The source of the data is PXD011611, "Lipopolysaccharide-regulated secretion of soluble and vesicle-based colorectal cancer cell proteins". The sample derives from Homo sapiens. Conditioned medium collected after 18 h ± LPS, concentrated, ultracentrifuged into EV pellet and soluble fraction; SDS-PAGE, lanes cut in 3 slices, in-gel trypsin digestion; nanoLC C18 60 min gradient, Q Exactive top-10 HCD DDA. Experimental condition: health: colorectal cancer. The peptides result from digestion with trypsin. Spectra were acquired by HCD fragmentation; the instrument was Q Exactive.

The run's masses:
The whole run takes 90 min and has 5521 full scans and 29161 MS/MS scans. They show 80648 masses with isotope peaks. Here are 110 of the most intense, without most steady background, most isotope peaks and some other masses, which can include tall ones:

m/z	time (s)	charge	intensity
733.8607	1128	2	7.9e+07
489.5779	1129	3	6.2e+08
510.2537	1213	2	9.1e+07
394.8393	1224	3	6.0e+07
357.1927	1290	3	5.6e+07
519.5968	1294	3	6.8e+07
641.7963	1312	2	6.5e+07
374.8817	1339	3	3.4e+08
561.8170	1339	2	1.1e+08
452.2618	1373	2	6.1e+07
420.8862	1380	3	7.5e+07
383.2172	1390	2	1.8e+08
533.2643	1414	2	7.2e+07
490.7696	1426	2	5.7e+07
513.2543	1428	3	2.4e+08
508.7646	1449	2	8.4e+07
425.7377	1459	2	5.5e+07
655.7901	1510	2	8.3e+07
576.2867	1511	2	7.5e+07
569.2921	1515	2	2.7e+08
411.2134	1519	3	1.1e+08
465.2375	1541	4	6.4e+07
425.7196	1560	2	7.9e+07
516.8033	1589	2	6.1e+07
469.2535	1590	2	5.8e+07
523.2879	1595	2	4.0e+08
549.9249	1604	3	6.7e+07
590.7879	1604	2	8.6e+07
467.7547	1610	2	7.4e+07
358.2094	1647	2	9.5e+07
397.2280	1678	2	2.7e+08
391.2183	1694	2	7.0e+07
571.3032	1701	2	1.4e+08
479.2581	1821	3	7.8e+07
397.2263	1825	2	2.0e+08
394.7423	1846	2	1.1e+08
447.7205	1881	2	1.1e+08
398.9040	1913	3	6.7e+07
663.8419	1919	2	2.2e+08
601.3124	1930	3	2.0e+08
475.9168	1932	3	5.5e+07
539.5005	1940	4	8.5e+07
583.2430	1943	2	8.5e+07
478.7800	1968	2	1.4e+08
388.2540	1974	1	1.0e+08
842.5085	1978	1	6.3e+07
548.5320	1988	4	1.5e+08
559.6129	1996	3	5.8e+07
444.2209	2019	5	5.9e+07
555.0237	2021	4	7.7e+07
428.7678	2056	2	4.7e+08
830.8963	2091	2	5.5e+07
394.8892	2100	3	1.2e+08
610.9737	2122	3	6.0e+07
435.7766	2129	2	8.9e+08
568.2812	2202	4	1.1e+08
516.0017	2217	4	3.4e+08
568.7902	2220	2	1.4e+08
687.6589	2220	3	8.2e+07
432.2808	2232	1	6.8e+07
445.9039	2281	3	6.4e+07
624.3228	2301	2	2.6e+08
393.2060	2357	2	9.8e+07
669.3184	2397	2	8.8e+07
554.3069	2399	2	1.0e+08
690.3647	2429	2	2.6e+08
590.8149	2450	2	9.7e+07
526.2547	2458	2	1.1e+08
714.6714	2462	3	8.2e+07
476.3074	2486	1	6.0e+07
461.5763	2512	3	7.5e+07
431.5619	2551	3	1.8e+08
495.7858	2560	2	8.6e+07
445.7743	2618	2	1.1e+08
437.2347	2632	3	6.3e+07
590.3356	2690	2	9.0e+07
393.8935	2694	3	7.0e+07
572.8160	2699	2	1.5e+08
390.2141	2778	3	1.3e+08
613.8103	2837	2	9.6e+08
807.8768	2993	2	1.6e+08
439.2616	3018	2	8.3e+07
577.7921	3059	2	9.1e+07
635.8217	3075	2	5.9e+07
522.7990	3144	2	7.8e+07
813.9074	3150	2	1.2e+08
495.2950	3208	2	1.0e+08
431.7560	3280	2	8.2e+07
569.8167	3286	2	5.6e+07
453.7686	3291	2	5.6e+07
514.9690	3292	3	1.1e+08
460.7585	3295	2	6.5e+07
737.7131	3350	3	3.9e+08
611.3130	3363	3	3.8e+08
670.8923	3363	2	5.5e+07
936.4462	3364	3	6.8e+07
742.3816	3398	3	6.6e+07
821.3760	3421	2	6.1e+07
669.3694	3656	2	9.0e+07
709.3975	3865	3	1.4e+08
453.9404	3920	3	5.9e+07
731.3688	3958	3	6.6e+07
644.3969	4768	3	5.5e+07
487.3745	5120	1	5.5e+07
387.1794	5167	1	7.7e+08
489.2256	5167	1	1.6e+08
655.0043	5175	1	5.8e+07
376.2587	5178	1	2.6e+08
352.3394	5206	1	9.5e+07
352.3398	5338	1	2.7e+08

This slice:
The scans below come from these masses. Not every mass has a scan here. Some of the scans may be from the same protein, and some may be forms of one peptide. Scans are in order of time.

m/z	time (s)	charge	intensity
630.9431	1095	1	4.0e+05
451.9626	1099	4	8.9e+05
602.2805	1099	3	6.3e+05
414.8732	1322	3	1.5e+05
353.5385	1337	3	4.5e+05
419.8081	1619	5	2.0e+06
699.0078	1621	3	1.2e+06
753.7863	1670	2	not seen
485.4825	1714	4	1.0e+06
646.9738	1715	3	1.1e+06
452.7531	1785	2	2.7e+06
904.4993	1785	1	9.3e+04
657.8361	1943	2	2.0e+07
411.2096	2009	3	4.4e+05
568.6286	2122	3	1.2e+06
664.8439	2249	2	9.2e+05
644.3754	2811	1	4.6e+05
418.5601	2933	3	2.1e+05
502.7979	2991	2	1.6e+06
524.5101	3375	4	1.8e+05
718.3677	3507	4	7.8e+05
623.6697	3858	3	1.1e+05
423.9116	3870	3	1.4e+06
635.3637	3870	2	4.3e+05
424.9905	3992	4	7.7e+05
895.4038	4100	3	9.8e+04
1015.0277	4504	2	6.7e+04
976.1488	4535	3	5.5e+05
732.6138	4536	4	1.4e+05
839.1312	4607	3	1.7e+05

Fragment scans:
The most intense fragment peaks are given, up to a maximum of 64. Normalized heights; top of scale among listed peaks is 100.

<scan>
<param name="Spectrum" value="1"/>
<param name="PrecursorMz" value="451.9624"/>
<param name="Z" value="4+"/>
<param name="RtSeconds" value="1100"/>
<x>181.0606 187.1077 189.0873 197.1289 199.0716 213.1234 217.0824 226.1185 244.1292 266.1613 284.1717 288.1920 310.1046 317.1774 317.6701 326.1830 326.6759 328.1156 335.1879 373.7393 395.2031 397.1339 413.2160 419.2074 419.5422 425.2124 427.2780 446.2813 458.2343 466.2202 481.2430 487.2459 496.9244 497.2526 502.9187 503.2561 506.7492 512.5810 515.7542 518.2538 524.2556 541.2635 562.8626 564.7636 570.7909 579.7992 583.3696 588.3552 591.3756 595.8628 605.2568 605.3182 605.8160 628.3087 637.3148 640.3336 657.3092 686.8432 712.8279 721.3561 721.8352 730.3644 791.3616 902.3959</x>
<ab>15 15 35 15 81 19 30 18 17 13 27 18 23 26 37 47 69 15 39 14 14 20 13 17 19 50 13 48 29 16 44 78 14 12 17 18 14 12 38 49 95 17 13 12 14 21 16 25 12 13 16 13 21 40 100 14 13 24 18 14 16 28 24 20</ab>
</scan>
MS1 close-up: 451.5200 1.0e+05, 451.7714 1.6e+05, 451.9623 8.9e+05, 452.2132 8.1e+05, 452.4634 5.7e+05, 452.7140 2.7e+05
Peptide call: ESESVDKVM[+15.9949]DQKEHK 90%
Source protein: Heterogeneous nuclear ribonucleoprotein D0 (HNRNPD, Q14103)
Peak assignments: 187.1077: internal SV, 189.0873: a2, 199.0716: b2-H2O, 217.0824: b2, 244.1292: internal DK, 266.1613: y2-H2O, 284.1717: y2, 326.1830: y5-H2O++, 326.6759: y5-NH3++, 328.1156: b3-H2O, 335.1879: y5++, 395.2031: y3-H2O, 413.2160: y3, 425.2124: y10+++, 458.2343: y11+++, 466.2202: y7++, 487.2459: y12+++, 506.7492: y8-H2O++, 515.7542: y8++, 570.7909: y9-H2O++, 579.7992: y9++, 605.3182: y10-CH4SO++, 628.3087: y10-H2O++, 637.3148: y10++, 686.8432: y11++, 721.3561: y12-H2O++, 730.3644: y12++

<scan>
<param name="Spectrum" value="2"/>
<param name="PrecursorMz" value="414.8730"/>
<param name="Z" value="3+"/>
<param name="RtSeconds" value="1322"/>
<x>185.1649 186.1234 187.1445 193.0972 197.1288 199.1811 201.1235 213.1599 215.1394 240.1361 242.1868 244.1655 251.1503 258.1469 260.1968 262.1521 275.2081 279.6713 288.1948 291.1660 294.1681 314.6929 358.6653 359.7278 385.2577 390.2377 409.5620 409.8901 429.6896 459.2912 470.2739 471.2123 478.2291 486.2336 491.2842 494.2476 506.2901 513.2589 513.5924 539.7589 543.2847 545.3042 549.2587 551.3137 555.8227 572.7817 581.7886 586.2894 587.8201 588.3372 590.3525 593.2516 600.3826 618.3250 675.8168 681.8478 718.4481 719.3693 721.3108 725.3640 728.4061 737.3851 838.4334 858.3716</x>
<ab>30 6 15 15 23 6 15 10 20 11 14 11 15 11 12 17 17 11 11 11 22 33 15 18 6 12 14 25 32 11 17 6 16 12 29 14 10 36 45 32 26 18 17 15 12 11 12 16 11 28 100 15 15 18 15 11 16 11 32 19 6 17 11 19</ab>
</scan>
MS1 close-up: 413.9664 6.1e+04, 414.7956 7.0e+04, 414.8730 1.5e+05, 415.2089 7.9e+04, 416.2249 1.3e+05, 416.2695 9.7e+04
Peptide call: ASLLHQDSESR 90%
Source protein: Uncharacterized protein C6orf15 (C6orf15, Q6UXA7)
Peak assignments: 244.1655: a3, 262.1521: y2, 429.6896: y7++, 478.2291: y4, 486.2336: y8++, 586.2894: y10++, 593.2516: y5, 721.3108: y6, 858.3716: y7

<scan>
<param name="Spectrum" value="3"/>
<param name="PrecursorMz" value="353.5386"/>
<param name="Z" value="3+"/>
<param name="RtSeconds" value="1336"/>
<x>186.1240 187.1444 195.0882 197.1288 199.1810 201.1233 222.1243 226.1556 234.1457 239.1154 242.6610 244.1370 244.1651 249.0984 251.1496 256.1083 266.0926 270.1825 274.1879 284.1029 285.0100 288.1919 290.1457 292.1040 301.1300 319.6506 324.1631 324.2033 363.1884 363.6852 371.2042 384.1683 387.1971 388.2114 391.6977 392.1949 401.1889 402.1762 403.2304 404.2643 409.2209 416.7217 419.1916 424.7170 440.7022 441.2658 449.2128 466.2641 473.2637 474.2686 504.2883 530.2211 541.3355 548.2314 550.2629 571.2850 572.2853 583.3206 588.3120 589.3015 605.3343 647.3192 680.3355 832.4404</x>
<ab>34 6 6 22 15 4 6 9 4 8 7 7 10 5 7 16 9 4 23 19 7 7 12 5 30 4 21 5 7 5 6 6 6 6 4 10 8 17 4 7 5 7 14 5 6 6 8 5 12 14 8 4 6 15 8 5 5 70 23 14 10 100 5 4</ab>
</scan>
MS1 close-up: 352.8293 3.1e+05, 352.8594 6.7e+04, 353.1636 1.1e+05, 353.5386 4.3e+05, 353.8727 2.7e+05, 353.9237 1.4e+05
Peptide call: ILGKPVM[+15.9949]ER 99%
Source protein: Guanidinoacetate N-methyltransferase (GAMT, Q14353)
Peak assignments: 199.1810: a2, 324.1631: y5++, 387.1971: y3-CH4SO, 388.2114: y6++, 416.7217: y7++, 441.2658: y8-CH4SO++, 473.2637: y8++, 550.2629: y4, 583.3206: y5-CH4SO, 647.3192: y5, 832.4404: y7

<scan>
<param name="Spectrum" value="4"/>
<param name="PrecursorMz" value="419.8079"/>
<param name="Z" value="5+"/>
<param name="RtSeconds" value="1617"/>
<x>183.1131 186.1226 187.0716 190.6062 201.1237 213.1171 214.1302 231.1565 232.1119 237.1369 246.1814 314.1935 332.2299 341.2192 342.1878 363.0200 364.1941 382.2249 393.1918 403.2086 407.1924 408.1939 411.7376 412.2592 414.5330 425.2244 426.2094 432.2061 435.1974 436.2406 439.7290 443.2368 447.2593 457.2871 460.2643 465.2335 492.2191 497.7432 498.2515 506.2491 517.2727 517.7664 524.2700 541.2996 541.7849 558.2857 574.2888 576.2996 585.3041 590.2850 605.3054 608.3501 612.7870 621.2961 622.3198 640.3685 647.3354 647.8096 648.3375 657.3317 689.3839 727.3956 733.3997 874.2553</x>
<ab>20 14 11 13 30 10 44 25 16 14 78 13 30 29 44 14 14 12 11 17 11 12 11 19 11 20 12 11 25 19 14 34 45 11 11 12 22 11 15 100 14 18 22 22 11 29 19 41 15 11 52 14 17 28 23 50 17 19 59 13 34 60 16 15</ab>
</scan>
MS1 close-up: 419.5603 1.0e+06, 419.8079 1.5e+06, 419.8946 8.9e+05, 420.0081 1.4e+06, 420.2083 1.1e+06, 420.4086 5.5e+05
Peptide call: RGQTC[+57.0215]VVHYTGM[+15.9949]LEDGKK 99%
Source protein: Peptidyl-prolyl cis-trans isomerase FKBP1A (FKBP1A, P62942)
Peak assignments: 213.1171: b4-H2O++, 214.1302: b2, 314.1935: a3, 332.2299: y3, 342.1878: b3, 425.2244: b4-H2O, 426.2094: b4-NH3, 432.2061: y11+++, 443.2368: b4, 447.2593: y4, 465.2335: y12+++, 497.7432: y9++, 498.2515: y13+++, 558.2857: y5-H2O, 576.2996: y5, 621.2961: b11-H2O++, 647.8096: y11++, 689.3839: y6

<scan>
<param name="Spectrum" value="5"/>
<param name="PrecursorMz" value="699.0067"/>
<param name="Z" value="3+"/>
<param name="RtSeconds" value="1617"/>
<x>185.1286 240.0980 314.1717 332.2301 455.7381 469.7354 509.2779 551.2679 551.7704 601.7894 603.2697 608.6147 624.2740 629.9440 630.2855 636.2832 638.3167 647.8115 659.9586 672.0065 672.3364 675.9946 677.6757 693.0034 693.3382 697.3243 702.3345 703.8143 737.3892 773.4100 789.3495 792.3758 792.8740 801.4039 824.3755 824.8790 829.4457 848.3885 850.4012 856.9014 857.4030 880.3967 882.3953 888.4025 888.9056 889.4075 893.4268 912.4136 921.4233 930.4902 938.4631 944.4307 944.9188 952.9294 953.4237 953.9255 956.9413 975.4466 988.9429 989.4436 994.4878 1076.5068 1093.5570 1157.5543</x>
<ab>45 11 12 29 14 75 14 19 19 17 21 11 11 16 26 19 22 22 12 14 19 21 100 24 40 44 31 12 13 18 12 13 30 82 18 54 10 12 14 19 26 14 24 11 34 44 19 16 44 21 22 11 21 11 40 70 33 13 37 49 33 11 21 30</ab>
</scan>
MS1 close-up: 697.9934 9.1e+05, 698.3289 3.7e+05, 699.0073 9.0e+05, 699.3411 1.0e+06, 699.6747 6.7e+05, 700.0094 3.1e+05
Peptide call: RGQTC[+57.0215]VVHYTGM[+15.9949]LEDGKK 99%
Source protein: Peptidyl-prolyl cis-trans isomerase FKBP1A (FKBP1A, P62942)
Peak assignments: 332.2301: y3, 469.7354: b8++, 551.2679: b9++, 551.7704: b9++ iso1, 601.7894: b10++, 603.2697: b5, 647.8115: y11++, 677.6757: parent-CH4SO+++, 693.0034: parent-H2O+++, 693.3382: parent-NH3+++, 702.3345: b6, 703.8143: b12++, 773.4100: a7, 801.4039: b7, 824.8790: b14++, 829.4457: y8-CH4SO, 882.3953: b15++, 921.4233: b8-NH3, 930.4902: y9-CH4SO, 938.4631: b8, 994.4878: y9, 1093.5570: y10-CH4SO, 1157.5543: y10

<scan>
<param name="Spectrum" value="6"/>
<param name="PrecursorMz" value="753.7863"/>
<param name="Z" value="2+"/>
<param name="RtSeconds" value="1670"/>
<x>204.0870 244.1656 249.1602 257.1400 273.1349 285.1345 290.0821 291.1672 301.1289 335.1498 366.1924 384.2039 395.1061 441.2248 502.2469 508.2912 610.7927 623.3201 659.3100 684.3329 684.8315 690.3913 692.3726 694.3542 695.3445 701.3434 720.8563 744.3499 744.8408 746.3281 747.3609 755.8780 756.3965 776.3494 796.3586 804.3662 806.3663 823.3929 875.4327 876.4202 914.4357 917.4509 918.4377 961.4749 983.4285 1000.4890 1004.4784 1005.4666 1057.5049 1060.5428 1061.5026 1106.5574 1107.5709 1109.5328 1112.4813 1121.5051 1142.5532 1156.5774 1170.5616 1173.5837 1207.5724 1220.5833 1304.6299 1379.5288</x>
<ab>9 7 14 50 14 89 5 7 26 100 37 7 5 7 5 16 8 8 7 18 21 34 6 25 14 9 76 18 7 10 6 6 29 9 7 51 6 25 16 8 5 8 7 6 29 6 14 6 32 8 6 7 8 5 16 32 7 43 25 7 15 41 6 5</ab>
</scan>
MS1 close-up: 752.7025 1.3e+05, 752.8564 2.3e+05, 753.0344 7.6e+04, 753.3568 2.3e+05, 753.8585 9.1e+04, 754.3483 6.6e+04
Peptide call: M[+15.9949]SC[+57.0215]EC[+57.0215]EADGYIR 90%
Source protein: UL16-binding protein 3 (ULBP3, Q9BZM4)
Peak assignments: 395.1061: b3, 508.2912: y4, 623.3201: y5, 694.3542: y6, 806.3663: y7-NH3, 823.3929: y7, 983.4285: y8, 1112.4813: y9
Apparently also in the isolation window: HFVGM[+15.9949]LPEKDC[+57.0215]R (2+), giving 285.1345: b2, 335.1498: y2, 384.2039: b3, 441.2248: b4, 701.3434: b6, 804.3662: y6, 917.4509: y7, 1121.5051: y9, 1170.5616: b10, 1220.5833: y10

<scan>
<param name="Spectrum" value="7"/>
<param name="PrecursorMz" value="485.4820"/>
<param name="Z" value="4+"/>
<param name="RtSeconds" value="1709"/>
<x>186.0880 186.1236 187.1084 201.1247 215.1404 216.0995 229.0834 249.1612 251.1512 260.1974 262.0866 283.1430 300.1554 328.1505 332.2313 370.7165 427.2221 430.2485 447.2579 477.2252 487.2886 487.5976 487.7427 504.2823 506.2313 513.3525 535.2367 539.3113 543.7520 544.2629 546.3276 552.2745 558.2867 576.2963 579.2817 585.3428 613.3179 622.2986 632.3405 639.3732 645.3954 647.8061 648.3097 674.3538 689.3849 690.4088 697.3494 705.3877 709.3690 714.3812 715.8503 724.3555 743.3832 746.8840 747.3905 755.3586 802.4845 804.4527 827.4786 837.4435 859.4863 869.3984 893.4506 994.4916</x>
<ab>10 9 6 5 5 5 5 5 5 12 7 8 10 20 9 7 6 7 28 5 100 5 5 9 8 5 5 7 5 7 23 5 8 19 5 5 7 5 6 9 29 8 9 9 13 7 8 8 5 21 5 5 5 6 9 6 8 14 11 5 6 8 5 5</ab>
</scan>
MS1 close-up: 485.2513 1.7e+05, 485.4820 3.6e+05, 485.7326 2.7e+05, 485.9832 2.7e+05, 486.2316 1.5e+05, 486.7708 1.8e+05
Compared with scan 5, the neutral mass is about 156.10 Da lighter. Shared peaks include that scan's y3, y9 and y11++.
Peptide call: GQTC[+57.0215]VVHYTGM[+15.9949]LEDGKK 99%
Source protein: Peptidyl-prolyl cis-trans isomerase FKBP1A (FKBP1A, P62942)
Peak assignments: 186.0880: b2, 332.2313: y3, 447.2579: y4, 558.2867: y5-H2O, 576.2963: y5, 579.2817: y10++, 647.8061: y11++, 648.3097: y11++ iso1, 689.3849: y6, 697.3494: y12++, 746.8840: y13++, 747.3905: y13++ iso1, 893.4506: y8, 994.4916: y9

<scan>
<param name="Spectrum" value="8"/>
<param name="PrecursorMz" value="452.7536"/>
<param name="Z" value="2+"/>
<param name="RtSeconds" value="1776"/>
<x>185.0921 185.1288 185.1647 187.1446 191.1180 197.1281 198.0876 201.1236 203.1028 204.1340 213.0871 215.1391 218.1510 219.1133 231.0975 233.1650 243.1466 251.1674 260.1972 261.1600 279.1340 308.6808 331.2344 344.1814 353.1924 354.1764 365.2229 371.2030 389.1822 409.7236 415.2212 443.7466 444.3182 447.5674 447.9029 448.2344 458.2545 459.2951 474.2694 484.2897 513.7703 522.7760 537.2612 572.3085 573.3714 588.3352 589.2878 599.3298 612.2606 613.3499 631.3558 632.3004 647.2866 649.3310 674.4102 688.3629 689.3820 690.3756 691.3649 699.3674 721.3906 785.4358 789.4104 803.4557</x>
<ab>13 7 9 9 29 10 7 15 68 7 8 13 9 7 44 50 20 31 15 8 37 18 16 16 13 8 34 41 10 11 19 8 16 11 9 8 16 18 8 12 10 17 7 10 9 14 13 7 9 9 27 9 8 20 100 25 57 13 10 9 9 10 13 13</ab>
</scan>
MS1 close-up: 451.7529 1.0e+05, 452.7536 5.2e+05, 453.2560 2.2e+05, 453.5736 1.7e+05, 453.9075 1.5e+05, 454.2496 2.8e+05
Peptide call: TETELALK 99%
Source protein: von Willebrand factor A domain-containing protein 2 (VWA2, Q5GFL6)
Peak assignments: 203.1028: a2, 213.0871: b2-H2O, 231.0975: b2, 260.1972: y2, 331.2344: y3, 344.1814: internal TEL, 415.2212: internal TELA, 443.7466: parent-H2O++, 444.3182: y4, 674.4102: y6, 785.4358: y7-H2O, 803.4557: y7

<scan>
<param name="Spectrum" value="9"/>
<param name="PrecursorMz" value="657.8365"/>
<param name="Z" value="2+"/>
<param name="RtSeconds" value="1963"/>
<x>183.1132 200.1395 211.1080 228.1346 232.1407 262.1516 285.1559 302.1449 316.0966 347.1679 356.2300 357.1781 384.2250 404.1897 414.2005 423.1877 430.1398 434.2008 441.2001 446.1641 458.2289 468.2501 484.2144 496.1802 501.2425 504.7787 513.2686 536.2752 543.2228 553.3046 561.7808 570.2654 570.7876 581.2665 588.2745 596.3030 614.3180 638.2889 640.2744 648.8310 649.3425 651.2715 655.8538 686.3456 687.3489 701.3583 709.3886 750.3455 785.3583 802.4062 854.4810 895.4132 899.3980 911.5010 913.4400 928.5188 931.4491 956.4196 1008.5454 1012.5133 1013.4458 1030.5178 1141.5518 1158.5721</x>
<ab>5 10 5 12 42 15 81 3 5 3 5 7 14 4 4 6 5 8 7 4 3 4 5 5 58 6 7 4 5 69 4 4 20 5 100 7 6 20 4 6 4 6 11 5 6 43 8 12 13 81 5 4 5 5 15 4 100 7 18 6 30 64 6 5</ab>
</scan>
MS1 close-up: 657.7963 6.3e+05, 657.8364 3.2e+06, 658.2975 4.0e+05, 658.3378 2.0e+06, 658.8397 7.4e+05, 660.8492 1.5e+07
Peptide call: GVQVETISPGDGR 99%
Source protein: Peptidyl-prolyl cis-trans isomerase FKBP1A (FKBP1A, P62942)
Peak assignments: 200.1395: internal VQ-CO, 228.1346: internal VQ, 232.1407: y2, 285.1559: b3, 347.1679: y3, 356.2300: a4, 357.1781: internal QVE, 384.2250: b4, 404.1897: y4, 458.2289: internal QVET, 484.2144: y5-NH3, 501.2425: y5, 513.2686: b5, 570.2654: y6-H2O, 570.7876: y11-H2O++, 588.2745: y6, 596.3030: b6-H2O, 614.3180: b6, 648.8310: parent-H2O++, 701.3583: y7, 709.3886: b7-H2O, 802.4062: y8, 913.4400: y9-H2O, 931.4491: y9, 1012.5133: y10-H2O, 1030.5178: y10, 1141.5518: y11-NH3, 1158.5721: y11

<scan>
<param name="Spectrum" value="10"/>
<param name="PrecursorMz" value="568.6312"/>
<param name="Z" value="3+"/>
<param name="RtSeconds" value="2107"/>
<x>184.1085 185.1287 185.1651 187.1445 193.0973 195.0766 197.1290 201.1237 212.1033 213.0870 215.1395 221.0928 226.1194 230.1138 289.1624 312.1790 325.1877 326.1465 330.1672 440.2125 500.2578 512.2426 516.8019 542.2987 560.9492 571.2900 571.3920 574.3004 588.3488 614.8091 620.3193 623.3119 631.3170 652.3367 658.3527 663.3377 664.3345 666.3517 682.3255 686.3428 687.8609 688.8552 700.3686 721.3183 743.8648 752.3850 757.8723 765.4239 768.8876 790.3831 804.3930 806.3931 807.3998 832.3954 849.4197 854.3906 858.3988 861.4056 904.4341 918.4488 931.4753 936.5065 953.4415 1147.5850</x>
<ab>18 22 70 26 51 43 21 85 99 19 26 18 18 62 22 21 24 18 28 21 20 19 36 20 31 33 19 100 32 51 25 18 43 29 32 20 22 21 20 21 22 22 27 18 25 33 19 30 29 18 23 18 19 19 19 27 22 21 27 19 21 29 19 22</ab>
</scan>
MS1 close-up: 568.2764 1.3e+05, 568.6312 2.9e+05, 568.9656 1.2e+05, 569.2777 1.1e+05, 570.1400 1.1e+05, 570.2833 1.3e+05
Peptide call: SLELNPNNSTAM[+15.9949]LRK 90%
Source protein: Protein SGT1 homolog (SUGT1, Q9Y2Z0)
Peak assignments: 201.1237: b2, 325.1877: internal LNP, 326.1465: internal NPN, 330.1672: b3, 542.2987: y10-CH4SO++, 574.3004: y10++, 631.3170: y11++, 687.8609: y12++, 743.8648: y13-NH3++, 752.3850: y13++, 936.5065: y8, 1147.5850: y10

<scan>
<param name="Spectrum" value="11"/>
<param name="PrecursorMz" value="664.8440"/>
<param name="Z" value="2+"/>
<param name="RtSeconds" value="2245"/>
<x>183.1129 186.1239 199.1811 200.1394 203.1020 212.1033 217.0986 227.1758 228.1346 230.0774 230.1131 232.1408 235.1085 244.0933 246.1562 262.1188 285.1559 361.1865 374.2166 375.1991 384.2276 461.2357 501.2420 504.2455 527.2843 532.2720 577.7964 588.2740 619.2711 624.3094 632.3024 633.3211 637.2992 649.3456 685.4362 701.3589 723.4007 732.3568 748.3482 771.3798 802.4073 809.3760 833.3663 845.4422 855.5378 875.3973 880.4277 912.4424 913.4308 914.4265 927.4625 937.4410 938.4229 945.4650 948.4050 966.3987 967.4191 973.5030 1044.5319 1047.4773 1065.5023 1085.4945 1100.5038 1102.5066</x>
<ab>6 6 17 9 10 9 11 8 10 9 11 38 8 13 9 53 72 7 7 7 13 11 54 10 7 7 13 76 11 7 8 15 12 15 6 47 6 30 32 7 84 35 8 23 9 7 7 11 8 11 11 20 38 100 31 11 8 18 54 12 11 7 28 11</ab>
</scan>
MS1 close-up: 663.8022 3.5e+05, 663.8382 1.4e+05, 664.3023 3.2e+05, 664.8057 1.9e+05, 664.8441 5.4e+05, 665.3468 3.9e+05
Relative to scan 9, this peptide measures about 14.02 Da heavier. Recurring here: scan 9's b3, b4, y2, y5, y6, y7 and y8. Moved by the same mass: scan 9's b5 to 527.2843, y9 to 945.4650, y10 to 1044.5319.
Peptide call: GVQVE[+14.0157]TISPGDGR 90%
Source protein: Peptidyl-prolyl cis-trans isomerase FKBP1A (FKBP1A, P62942)
Peak assignments: 200.1394: internal VQ-CO, 228.1346: internal VQ, 230.0774: internal GDG, 232.1408: y2, 285.1559: b3, 384.2276: b4, 501.2420: y5, 527.2843: b5, 577.7964: y11-H2O++, 588.2740: y6, 701.3589: y7, 723.4007: b7-H2O, 802.4073: y8, 927.4625: y9-H2O, 945.4650: y9, 1044.5319: y10

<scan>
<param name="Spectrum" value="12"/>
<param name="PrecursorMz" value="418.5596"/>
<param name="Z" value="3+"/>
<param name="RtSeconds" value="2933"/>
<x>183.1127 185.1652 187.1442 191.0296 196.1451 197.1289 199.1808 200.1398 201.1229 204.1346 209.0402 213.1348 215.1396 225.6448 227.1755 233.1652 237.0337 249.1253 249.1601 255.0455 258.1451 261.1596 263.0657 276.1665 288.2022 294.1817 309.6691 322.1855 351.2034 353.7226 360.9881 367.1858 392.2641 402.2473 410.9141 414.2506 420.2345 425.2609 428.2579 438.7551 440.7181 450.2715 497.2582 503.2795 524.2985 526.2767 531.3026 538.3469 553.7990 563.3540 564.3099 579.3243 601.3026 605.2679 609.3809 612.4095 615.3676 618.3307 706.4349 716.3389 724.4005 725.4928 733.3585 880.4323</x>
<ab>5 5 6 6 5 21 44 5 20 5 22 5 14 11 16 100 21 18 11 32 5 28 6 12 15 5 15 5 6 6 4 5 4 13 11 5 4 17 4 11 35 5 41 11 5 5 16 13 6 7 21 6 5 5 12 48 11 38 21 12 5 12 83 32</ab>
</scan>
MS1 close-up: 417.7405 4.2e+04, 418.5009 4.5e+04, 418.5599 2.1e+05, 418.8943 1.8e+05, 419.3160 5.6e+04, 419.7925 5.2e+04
Peptide call: FLLFDSNNRK 99%
Source protein: UL16-binding protein 3 (ULBP3, Q9BZM4) (or a close relative)
Peak assignments: 199.1808: internal LL-CO, 227.1755: internal LL, 233.1652: a2, 261.1596: b2, 309.6691: y5++, 367.1858: y6++, 440.7181: y7++, 497.2582: y8++, 531.3026: y4, 553.7990: y9++, 601.3026: y5-NH3, 618.3307: y5, 716.3389: y6-NH3, 733.3585: y6, 880.4323: y7

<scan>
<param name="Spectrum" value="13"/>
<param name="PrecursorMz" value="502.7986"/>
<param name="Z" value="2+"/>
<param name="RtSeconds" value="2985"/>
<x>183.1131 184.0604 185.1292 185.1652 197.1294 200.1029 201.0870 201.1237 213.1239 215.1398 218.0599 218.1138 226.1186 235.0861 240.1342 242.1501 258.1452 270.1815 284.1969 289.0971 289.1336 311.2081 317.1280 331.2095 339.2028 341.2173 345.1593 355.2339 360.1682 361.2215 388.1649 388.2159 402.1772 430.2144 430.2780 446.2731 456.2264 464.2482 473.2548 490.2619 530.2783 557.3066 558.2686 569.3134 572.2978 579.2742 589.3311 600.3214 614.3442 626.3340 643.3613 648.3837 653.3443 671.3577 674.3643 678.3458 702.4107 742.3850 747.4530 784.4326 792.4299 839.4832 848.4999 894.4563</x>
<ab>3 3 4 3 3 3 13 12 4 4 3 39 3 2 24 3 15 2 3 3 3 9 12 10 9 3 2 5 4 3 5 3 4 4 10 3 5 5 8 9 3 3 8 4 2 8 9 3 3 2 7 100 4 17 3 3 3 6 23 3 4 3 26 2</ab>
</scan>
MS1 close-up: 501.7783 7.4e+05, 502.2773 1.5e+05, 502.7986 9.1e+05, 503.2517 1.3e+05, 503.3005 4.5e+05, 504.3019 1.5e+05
Peptide call: GVTVFAVGVR 99%
Source protein: von Willebrand factor A domain-containing protein 2 (VWA2, Q5GFL6)
Peak assignments: 183.1131: internal VT-H2O, 201.1237: internal VT, 240.1342: b3-H2O, 258.1452: b3, 331.2095: y3, 339.2028: b4-H2O, 430.2780: y4, 557.3066: b6-H2O, 648.3837: y6, 747.4530: y7, 848.4999: y8

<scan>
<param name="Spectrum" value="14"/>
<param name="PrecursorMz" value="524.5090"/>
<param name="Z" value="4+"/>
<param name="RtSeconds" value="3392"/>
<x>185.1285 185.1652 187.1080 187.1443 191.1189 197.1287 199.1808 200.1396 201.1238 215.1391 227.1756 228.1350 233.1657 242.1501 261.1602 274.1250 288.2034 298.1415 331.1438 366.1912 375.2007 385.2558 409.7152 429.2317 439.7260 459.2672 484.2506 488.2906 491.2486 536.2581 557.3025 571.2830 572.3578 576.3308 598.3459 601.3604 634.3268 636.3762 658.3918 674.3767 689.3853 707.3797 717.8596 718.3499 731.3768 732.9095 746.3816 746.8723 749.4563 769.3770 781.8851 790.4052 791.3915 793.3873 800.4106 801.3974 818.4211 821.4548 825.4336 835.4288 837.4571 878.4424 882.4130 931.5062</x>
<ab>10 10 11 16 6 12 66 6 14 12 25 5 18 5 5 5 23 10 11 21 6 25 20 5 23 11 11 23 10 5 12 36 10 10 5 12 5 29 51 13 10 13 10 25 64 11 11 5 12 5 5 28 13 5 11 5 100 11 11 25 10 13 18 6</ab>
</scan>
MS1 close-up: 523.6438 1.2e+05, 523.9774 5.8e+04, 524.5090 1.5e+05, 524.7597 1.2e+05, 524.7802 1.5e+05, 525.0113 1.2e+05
Peptide call: NLFASFPTEESSINYTFK 60%
Source protein: E3 SUMO-protein ligase RanBP2 (RANBP2, P49792), if the peptide is right
Peak assignments: 200.1396: a2, 228.1350: b2, 375.2007: b3, 536.2581: y9-NH3++, 781.8851: y13++, 878.4424: b8

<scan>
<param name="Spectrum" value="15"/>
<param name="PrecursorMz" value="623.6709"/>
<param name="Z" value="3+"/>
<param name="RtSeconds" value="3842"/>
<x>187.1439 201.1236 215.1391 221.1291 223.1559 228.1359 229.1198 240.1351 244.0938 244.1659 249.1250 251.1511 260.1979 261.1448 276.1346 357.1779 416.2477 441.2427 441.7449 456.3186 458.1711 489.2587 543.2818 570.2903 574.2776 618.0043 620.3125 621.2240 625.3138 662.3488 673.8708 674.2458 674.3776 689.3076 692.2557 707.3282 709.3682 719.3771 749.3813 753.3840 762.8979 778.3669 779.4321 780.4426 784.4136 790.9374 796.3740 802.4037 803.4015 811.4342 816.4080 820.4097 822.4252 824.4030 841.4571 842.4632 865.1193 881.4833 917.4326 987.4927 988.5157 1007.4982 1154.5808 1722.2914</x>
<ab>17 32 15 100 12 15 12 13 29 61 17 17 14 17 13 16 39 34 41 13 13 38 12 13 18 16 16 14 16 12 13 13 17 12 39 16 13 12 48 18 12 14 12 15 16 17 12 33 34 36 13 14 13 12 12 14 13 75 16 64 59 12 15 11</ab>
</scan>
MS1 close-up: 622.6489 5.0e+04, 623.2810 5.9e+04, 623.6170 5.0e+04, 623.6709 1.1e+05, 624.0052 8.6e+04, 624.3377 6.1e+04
Peptide call: HLKLFGYEPTIYYPK 90%
Source protein: NAD(P)H-hydrate epimerase (NAXE, Q8NCW5)
Peak assignments: 223.1559: a2, 244.1659: y2, 251.1511: b2, 441.2427: y7++, 543.2818: b9++, 570.2903: y4, 618.0043: parent-NH3+++, 784.4136: y6, 841.4571: b7-H2O, 842.4632: b7-NH3, 881.4833: y7, 988.5157: b8

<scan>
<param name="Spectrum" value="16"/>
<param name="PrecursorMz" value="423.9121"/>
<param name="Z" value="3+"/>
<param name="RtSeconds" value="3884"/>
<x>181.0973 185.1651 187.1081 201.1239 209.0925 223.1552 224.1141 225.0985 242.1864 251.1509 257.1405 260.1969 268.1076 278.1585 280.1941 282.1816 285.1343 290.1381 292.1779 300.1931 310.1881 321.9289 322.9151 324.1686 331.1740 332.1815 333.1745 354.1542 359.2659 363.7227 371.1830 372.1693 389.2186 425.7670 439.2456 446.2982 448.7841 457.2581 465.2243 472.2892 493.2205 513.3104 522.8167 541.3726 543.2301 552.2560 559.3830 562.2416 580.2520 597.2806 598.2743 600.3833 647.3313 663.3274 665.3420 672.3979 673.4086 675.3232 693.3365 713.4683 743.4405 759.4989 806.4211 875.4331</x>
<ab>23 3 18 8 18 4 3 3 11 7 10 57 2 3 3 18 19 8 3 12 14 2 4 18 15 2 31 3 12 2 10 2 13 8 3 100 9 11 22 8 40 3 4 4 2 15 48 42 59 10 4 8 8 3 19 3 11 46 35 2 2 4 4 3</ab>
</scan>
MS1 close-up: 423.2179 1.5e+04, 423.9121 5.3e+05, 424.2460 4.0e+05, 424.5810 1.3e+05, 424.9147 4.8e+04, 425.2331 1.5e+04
Peptide call: EPFHSILSVLK 99%
Source protein: NAD(P)H-hydrate epimerase (NAXE, Q8NCW5)
Peak assignments: 187.1081: internal SV, 201.1239: internal SI, 209.0925: b2-H2O, 225.0985: internal HS, 242.1864: y2-H2O, 257.1405: internal FH-CO, 260.1969: y2, 280.1941: y5++, 282.1816: internal LSV-H2O, 285.1343: internal FH, 300.1931: internal LSV, 354.1542: internal FHS-H2O, 359.2659: y3, 372.1693: internal FHS, 446.2982: y4, 448.7841: y8++, 493.2205: b4-H2O, 513.3104: y9-H2O++, 541.3726: y5-H2O, 559.3830: y5, 580.2520: b5-H2O, 693.3365: b6-H2O, 759.4989: y7, 806.4211: b7-H2O

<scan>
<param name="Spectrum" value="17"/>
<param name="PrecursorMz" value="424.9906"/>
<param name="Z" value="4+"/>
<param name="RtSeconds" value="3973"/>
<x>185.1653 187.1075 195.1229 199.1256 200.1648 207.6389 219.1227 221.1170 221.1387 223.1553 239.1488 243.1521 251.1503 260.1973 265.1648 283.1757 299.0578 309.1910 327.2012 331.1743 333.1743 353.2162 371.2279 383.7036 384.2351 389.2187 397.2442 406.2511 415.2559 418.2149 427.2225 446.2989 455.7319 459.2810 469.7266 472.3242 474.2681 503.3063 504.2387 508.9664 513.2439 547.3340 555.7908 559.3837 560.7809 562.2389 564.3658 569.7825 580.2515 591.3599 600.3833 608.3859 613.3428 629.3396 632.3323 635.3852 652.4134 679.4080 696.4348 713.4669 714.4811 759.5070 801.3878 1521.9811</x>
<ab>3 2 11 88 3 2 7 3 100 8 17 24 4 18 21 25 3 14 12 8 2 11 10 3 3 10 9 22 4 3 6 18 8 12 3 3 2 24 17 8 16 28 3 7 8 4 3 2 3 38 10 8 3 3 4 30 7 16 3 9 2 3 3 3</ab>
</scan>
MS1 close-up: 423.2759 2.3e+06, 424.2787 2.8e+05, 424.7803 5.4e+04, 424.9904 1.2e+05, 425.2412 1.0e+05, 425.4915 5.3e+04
Against scan 16, the neutral mass is about 427.22 Da heavier. Recurring here: scan 16's y2, y4, y5 and y7.
Peptide call: GDVREPFHSILSVLK 90%
Source protein: NAD(P)H-hydrate epimerase (NAXE, Q8NCW5)
Peak assignments: 260.1973: y2, 446.2989: y4, 469.7266: b8++, 504.2387: b9-H2O++, 508.9664: y13+++, 513.2439: b9++, 559.3837: y5, 560.7809: b10-H2O++, 569.7825: b10++, 759.5070: y7, 801.3878: b7

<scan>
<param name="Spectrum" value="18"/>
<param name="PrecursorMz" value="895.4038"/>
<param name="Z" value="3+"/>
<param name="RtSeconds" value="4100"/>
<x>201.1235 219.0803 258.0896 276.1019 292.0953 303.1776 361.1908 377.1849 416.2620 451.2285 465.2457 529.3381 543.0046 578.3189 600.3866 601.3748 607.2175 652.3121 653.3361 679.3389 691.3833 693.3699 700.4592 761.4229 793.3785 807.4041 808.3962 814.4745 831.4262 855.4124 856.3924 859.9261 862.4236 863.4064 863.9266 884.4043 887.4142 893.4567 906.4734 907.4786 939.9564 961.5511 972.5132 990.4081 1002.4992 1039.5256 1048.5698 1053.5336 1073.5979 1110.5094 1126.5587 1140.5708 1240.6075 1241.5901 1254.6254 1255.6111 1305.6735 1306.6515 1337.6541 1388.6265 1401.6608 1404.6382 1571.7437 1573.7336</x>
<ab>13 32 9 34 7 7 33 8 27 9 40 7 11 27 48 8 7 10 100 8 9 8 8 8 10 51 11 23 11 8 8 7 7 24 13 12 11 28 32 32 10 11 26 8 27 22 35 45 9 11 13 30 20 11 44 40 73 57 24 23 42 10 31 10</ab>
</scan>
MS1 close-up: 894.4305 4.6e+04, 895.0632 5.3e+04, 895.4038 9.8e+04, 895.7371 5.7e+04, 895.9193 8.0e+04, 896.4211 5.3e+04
Peptide call: NLC[+57.0215]C[+57.0215]VDEVDSGEPC[+57.0215]SFDVAIIAGR with an M+1 precursor 90%
Source protein: Bcl-2-like protein 15 (BCL2L15, Q5TBC7)
Peak assignments: 303.1776: y3, 416.2620: y4, 529.3381: y5, 600.3866: y6, 607.2175: internal PC[+57.0215]SFD, 653.3361: y12++, 814.4745: y8, 961.5511: y9, 990.4081: b8, 1048.5698: y10, 1305.6735: y12

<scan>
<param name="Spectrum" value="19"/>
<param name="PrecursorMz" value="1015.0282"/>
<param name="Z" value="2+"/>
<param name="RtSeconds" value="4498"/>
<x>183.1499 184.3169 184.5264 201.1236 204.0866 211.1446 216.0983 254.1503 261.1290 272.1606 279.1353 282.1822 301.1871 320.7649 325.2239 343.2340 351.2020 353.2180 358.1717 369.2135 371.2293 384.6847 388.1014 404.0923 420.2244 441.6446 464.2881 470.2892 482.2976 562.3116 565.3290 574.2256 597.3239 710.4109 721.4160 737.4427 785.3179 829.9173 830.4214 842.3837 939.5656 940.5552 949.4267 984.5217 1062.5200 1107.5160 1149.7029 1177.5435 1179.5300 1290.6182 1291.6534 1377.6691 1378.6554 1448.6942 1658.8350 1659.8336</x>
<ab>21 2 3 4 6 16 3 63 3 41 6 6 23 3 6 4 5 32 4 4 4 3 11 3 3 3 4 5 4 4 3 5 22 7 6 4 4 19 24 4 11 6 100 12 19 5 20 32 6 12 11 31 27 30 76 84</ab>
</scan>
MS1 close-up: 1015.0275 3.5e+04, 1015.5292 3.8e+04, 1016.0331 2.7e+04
Peptide call: GLTVPIASIDIPSGW[+31.9898]DVEK 35%
Source protein: NAD(P)H-hydrate epimerase (NAXE, Q8NCW5), if the peptide is right
Peak assignments: 183.1499: internal PI-CO, 201.1236: internal TV, 211.1446: internal PI, 254.1503: b3-H2O, 272.1606: b3, 282.1822: internal PIA, 343.2340: a4, 353.2180: b4-H2O, 369.2135: internal PIAS, 371.2293: b4, 482.2976: internal PIASI, 597.3239: internal PIASID, 721.4160: b8-H2O, 829.9173: y15++, 830.4214: y15++ iso1, 949.4267: y8, 1062.5200: y9, 1177.5435: y10, 1290.6182: y11, 1377.6691: y12, 1448.6942: y13, 1658.8350: y15, 1659.8336: y15 iso1

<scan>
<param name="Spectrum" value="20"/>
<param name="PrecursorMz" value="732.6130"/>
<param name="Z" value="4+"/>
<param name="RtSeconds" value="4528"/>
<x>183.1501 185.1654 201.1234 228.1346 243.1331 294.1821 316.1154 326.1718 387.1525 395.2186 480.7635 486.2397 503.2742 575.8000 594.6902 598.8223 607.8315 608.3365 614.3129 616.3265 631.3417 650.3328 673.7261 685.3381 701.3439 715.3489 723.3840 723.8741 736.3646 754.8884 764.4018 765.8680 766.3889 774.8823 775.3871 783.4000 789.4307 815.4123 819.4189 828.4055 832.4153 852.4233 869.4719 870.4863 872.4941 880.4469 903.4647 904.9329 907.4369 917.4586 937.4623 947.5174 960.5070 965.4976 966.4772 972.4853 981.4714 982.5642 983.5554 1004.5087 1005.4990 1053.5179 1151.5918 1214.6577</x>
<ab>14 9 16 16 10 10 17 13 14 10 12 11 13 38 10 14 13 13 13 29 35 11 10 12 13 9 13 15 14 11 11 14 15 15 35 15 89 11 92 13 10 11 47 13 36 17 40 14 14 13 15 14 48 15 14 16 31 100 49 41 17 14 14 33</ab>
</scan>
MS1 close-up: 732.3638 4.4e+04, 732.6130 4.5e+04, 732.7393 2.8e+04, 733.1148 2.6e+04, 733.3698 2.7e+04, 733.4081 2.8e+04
Peptide call: VGAFQFSSTPHLEFPLDSFSTQQEVK with an M+1 precursor 90%
Source protein: von Willebrand factor A domain-containing protein 2 (VWA2, Q5GFL6)
Peak assignments: 228.1346: b3, 326.1718: internal PLD, 486.2397: b5-NH3, 503.2742: y4, 614.3129: y5-NH3, 631.3417: y5, 650.3328: b6, 701.3439: b13++, 715.3489: y6-NH3, 765.8680: b14-H2O++, 774.8823: b14++, 775.3871: b14++ iso1, 819.4189: y7, 907.4369: b9-H2O, 937.4623: b17++, 966.4772: y8, 1053.5179: y9

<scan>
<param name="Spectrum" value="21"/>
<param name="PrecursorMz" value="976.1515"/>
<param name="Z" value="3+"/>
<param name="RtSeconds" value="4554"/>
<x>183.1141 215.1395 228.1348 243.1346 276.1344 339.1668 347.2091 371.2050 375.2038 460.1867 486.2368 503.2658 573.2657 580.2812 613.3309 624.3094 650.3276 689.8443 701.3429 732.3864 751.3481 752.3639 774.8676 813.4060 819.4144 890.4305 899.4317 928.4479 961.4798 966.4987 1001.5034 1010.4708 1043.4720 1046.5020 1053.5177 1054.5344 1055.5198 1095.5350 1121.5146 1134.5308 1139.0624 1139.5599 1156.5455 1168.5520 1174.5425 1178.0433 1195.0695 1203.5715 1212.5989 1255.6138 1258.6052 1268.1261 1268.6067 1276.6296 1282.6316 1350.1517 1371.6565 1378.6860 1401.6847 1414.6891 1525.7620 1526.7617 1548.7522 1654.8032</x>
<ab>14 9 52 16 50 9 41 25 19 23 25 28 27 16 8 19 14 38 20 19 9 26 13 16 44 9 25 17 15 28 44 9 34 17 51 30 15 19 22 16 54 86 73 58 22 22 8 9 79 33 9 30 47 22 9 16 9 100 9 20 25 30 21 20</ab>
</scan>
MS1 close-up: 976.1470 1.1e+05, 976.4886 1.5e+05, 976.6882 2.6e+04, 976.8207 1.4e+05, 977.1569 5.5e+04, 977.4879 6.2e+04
Peptide call: VGAFQFSSTPHLEFPLDSFSTQQEVK 99%
Source protein: von Willebrand factor A domain-containing protein 2 (VWA2, Q5GFL6)
Peak assignments: 215.1395: internal LE-CO, 228.1348: b3, 243.1346: internal LE, 276.1344: internal FQ, 347.2091: a4, 375.2038: b4, 486.2368: b5-NH3, 503.2658: b5, 580.2812: b11++, 613.3309: y5-H2O, 650.3276: b6, 689.8443: y12++, 701.3429: b13++, 732.3864: y6, 774.8676: b14++, 819.4144: y7, 928.4479: b17-H2O++, 966.4987: y8, 1001.5034: y17++, 1053.5177: y9, 1095.5350: y19++, 1139.0624: y20++, 1139.5599: b21-H2O++, 1168.5520: y10, 1203.5715: b22-H2O++, 1212.5989: b22++, 1255.6138: b12-NH3, 1268.1261: y22-NH3++, 1276.6296: b23++, 1350.1517: y23++, 1378.6860: y12, 1401.6847: b13, 1525.7620: y13, 1526.7617: y13 iso1, 1548.7522: b14, 1654.8032: y14

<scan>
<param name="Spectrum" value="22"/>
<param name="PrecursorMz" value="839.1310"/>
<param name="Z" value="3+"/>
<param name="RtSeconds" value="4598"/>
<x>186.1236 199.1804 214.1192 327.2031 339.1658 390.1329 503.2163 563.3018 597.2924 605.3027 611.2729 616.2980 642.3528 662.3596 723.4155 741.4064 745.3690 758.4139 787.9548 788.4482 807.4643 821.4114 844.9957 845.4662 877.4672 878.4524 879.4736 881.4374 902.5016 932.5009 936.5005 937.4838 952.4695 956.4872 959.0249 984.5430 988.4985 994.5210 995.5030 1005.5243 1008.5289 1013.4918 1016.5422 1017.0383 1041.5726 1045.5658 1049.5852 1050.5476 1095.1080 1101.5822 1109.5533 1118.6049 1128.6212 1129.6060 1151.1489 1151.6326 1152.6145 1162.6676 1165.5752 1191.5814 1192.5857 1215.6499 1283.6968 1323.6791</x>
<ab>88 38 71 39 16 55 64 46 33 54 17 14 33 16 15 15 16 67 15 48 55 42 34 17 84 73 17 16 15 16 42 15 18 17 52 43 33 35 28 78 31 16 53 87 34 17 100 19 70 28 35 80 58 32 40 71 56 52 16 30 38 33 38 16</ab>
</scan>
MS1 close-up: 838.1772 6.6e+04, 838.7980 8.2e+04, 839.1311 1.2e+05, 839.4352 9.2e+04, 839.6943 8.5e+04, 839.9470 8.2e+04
Peptide call: NVIAETIKGQTGAILQDTVESLSK 90%
Source protein: Bcl-2-like protein 15 (BCL2L15, Q5TBC7)
Peak assignments: 186.1236: a2, 214.1192: b2, 327.2031: b3, 563.3018: y5, 642.3528: b13++, 662.3596: y6, 723.4155: b7-H2O, 741.4064: b7, 878.4524: y8, 879.4736: y17-NH3++, 988.4985: y9-H2O, 1041.5726: b20++, 1050.5476: y20-H2O++, 1095.1080: y21++, 1101.5822: y10-H2O, 1151.6326: y22++, 1215.6499: y11-NH3, 1283.6968: b13

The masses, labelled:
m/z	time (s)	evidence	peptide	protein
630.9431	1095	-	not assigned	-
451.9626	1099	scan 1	ESESVDKVM[+15.9949]DQKEHK	HNRNPD
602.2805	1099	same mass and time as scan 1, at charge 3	ESESVDKVM[+15.9949]DQKEHK	HNRNPD
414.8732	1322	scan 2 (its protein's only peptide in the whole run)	ASLLHQDSESR	C6orf15 (rests on one peptide)
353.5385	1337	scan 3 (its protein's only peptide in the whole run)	ILGKPVM[+15.9949]ER	GAMT (rests on one peptide)
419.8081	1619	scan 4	RGQTC[+57.0215]VVHYTGM[+15.9949]LEDGKK	FKBP1A
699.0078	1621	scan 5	RGQTC[+57.0215]VVHYTGM[+15.9949]LEDGKK	FKBP1A
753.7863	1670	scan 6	M[+15.9949]SC[+57.0215]EC[+57.0215]EADGYIR	ULBP3
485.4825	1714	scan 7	GQTC[+57.0215]VVHYTGM[+15.9949]LEDGKK	FKBP1A
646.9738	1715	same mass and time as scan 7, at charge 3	GQTC[+57.0215]VVHYTGM[+15.9949]LEDGKK	FKBP1A
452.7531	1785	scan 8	TETELALK	VWA2
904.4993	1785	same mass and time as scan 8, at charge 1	TETELALK	VWA2
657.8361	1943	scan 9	GVQVETISPGDGR	FKBP1A
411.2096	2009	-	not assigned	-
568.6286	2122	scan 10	SLELNPNNSTAM[+15.9949]LRK	SUGT1
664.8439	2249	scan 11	GVQVE[+14.0157]TISPGDGR	FKBP1A
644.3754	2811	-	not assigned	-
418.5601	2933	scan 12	FLLFDSNNRK	ULBP3 (or a close relative)
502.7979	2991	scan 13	GVTVFAVGVR	VWA2
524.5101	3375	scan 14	NLFASFPTEESSINYTFK (uncertain)	RANBP2, if the peptide is right
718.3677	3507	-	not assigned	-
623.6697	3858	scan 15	HLKLFGYEPTIYYPK	NAXE
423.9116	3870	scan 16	EPFHSILSVLK	NAXE
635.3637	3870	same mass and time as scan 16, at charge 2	EPFHSILSVLK	NAXE
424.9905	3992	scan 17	GDVREPFHSILSVLK	NAXE
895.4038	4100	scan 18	NLC[+57.0215]C[+57.0215]VDEVDSGEPC[+57.0215]SFDVAIIAGR with an M+1 precursor	BCL2L15
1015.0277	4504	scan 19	GLTVPIASIDIPSGW[+31.9898]DVEK (only a guess)	NAXE, if the peptide is right
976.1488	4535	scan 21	VGAFQFSSTPHLEFPLDSFSTQQEVK	VWA2
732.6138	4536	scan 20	VGAFQFSSTPHLEFPLDSFSTQQEVK with an M+1 precursor	VWA2
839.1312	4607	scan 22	NVIAETIKGQTGAILQDTVESLSK	BCL2L15

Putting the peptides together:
- Scans 4, 5, 7, 9 and 11: 3 peptides of Peptidyl-prolyl cis-trans isomerase FKBP1A (FKBP1A, P62942). These scans cover residues 2-14 and 19-36 of its 108 residues.
- Scans 6 and 12: 2 peptides of UL16-binding protein 3 (ULBP3, Q9BZM4). These scans cover residues 126-137 and 149-158 of its 244 residues. 1 of the peptides could also come from a close relative.
- Scans 8, 13, 20 and 21: 3 peptides of von Willebrand factor A domain-containing protein 2 (VWA2, Q5GFL6). These scans cover residues 90-115, 128-135 and 177-186 of its 755 residues.
- Scans 15, 16 and 17: 3 peptides of NAD(P)H-hydrate epimerase (NAXE, Q8NCW5). These scans cover residues 130-144 and 194-208 of its 288 residues. Scan 19 may belong here too.
- Scans 18 and 22: 2 peptides of Bcl-2-like protein 15 (BCL2L15, Q5TBC7). These scans cover residues 33-56 and 74-97 of its 163 residues.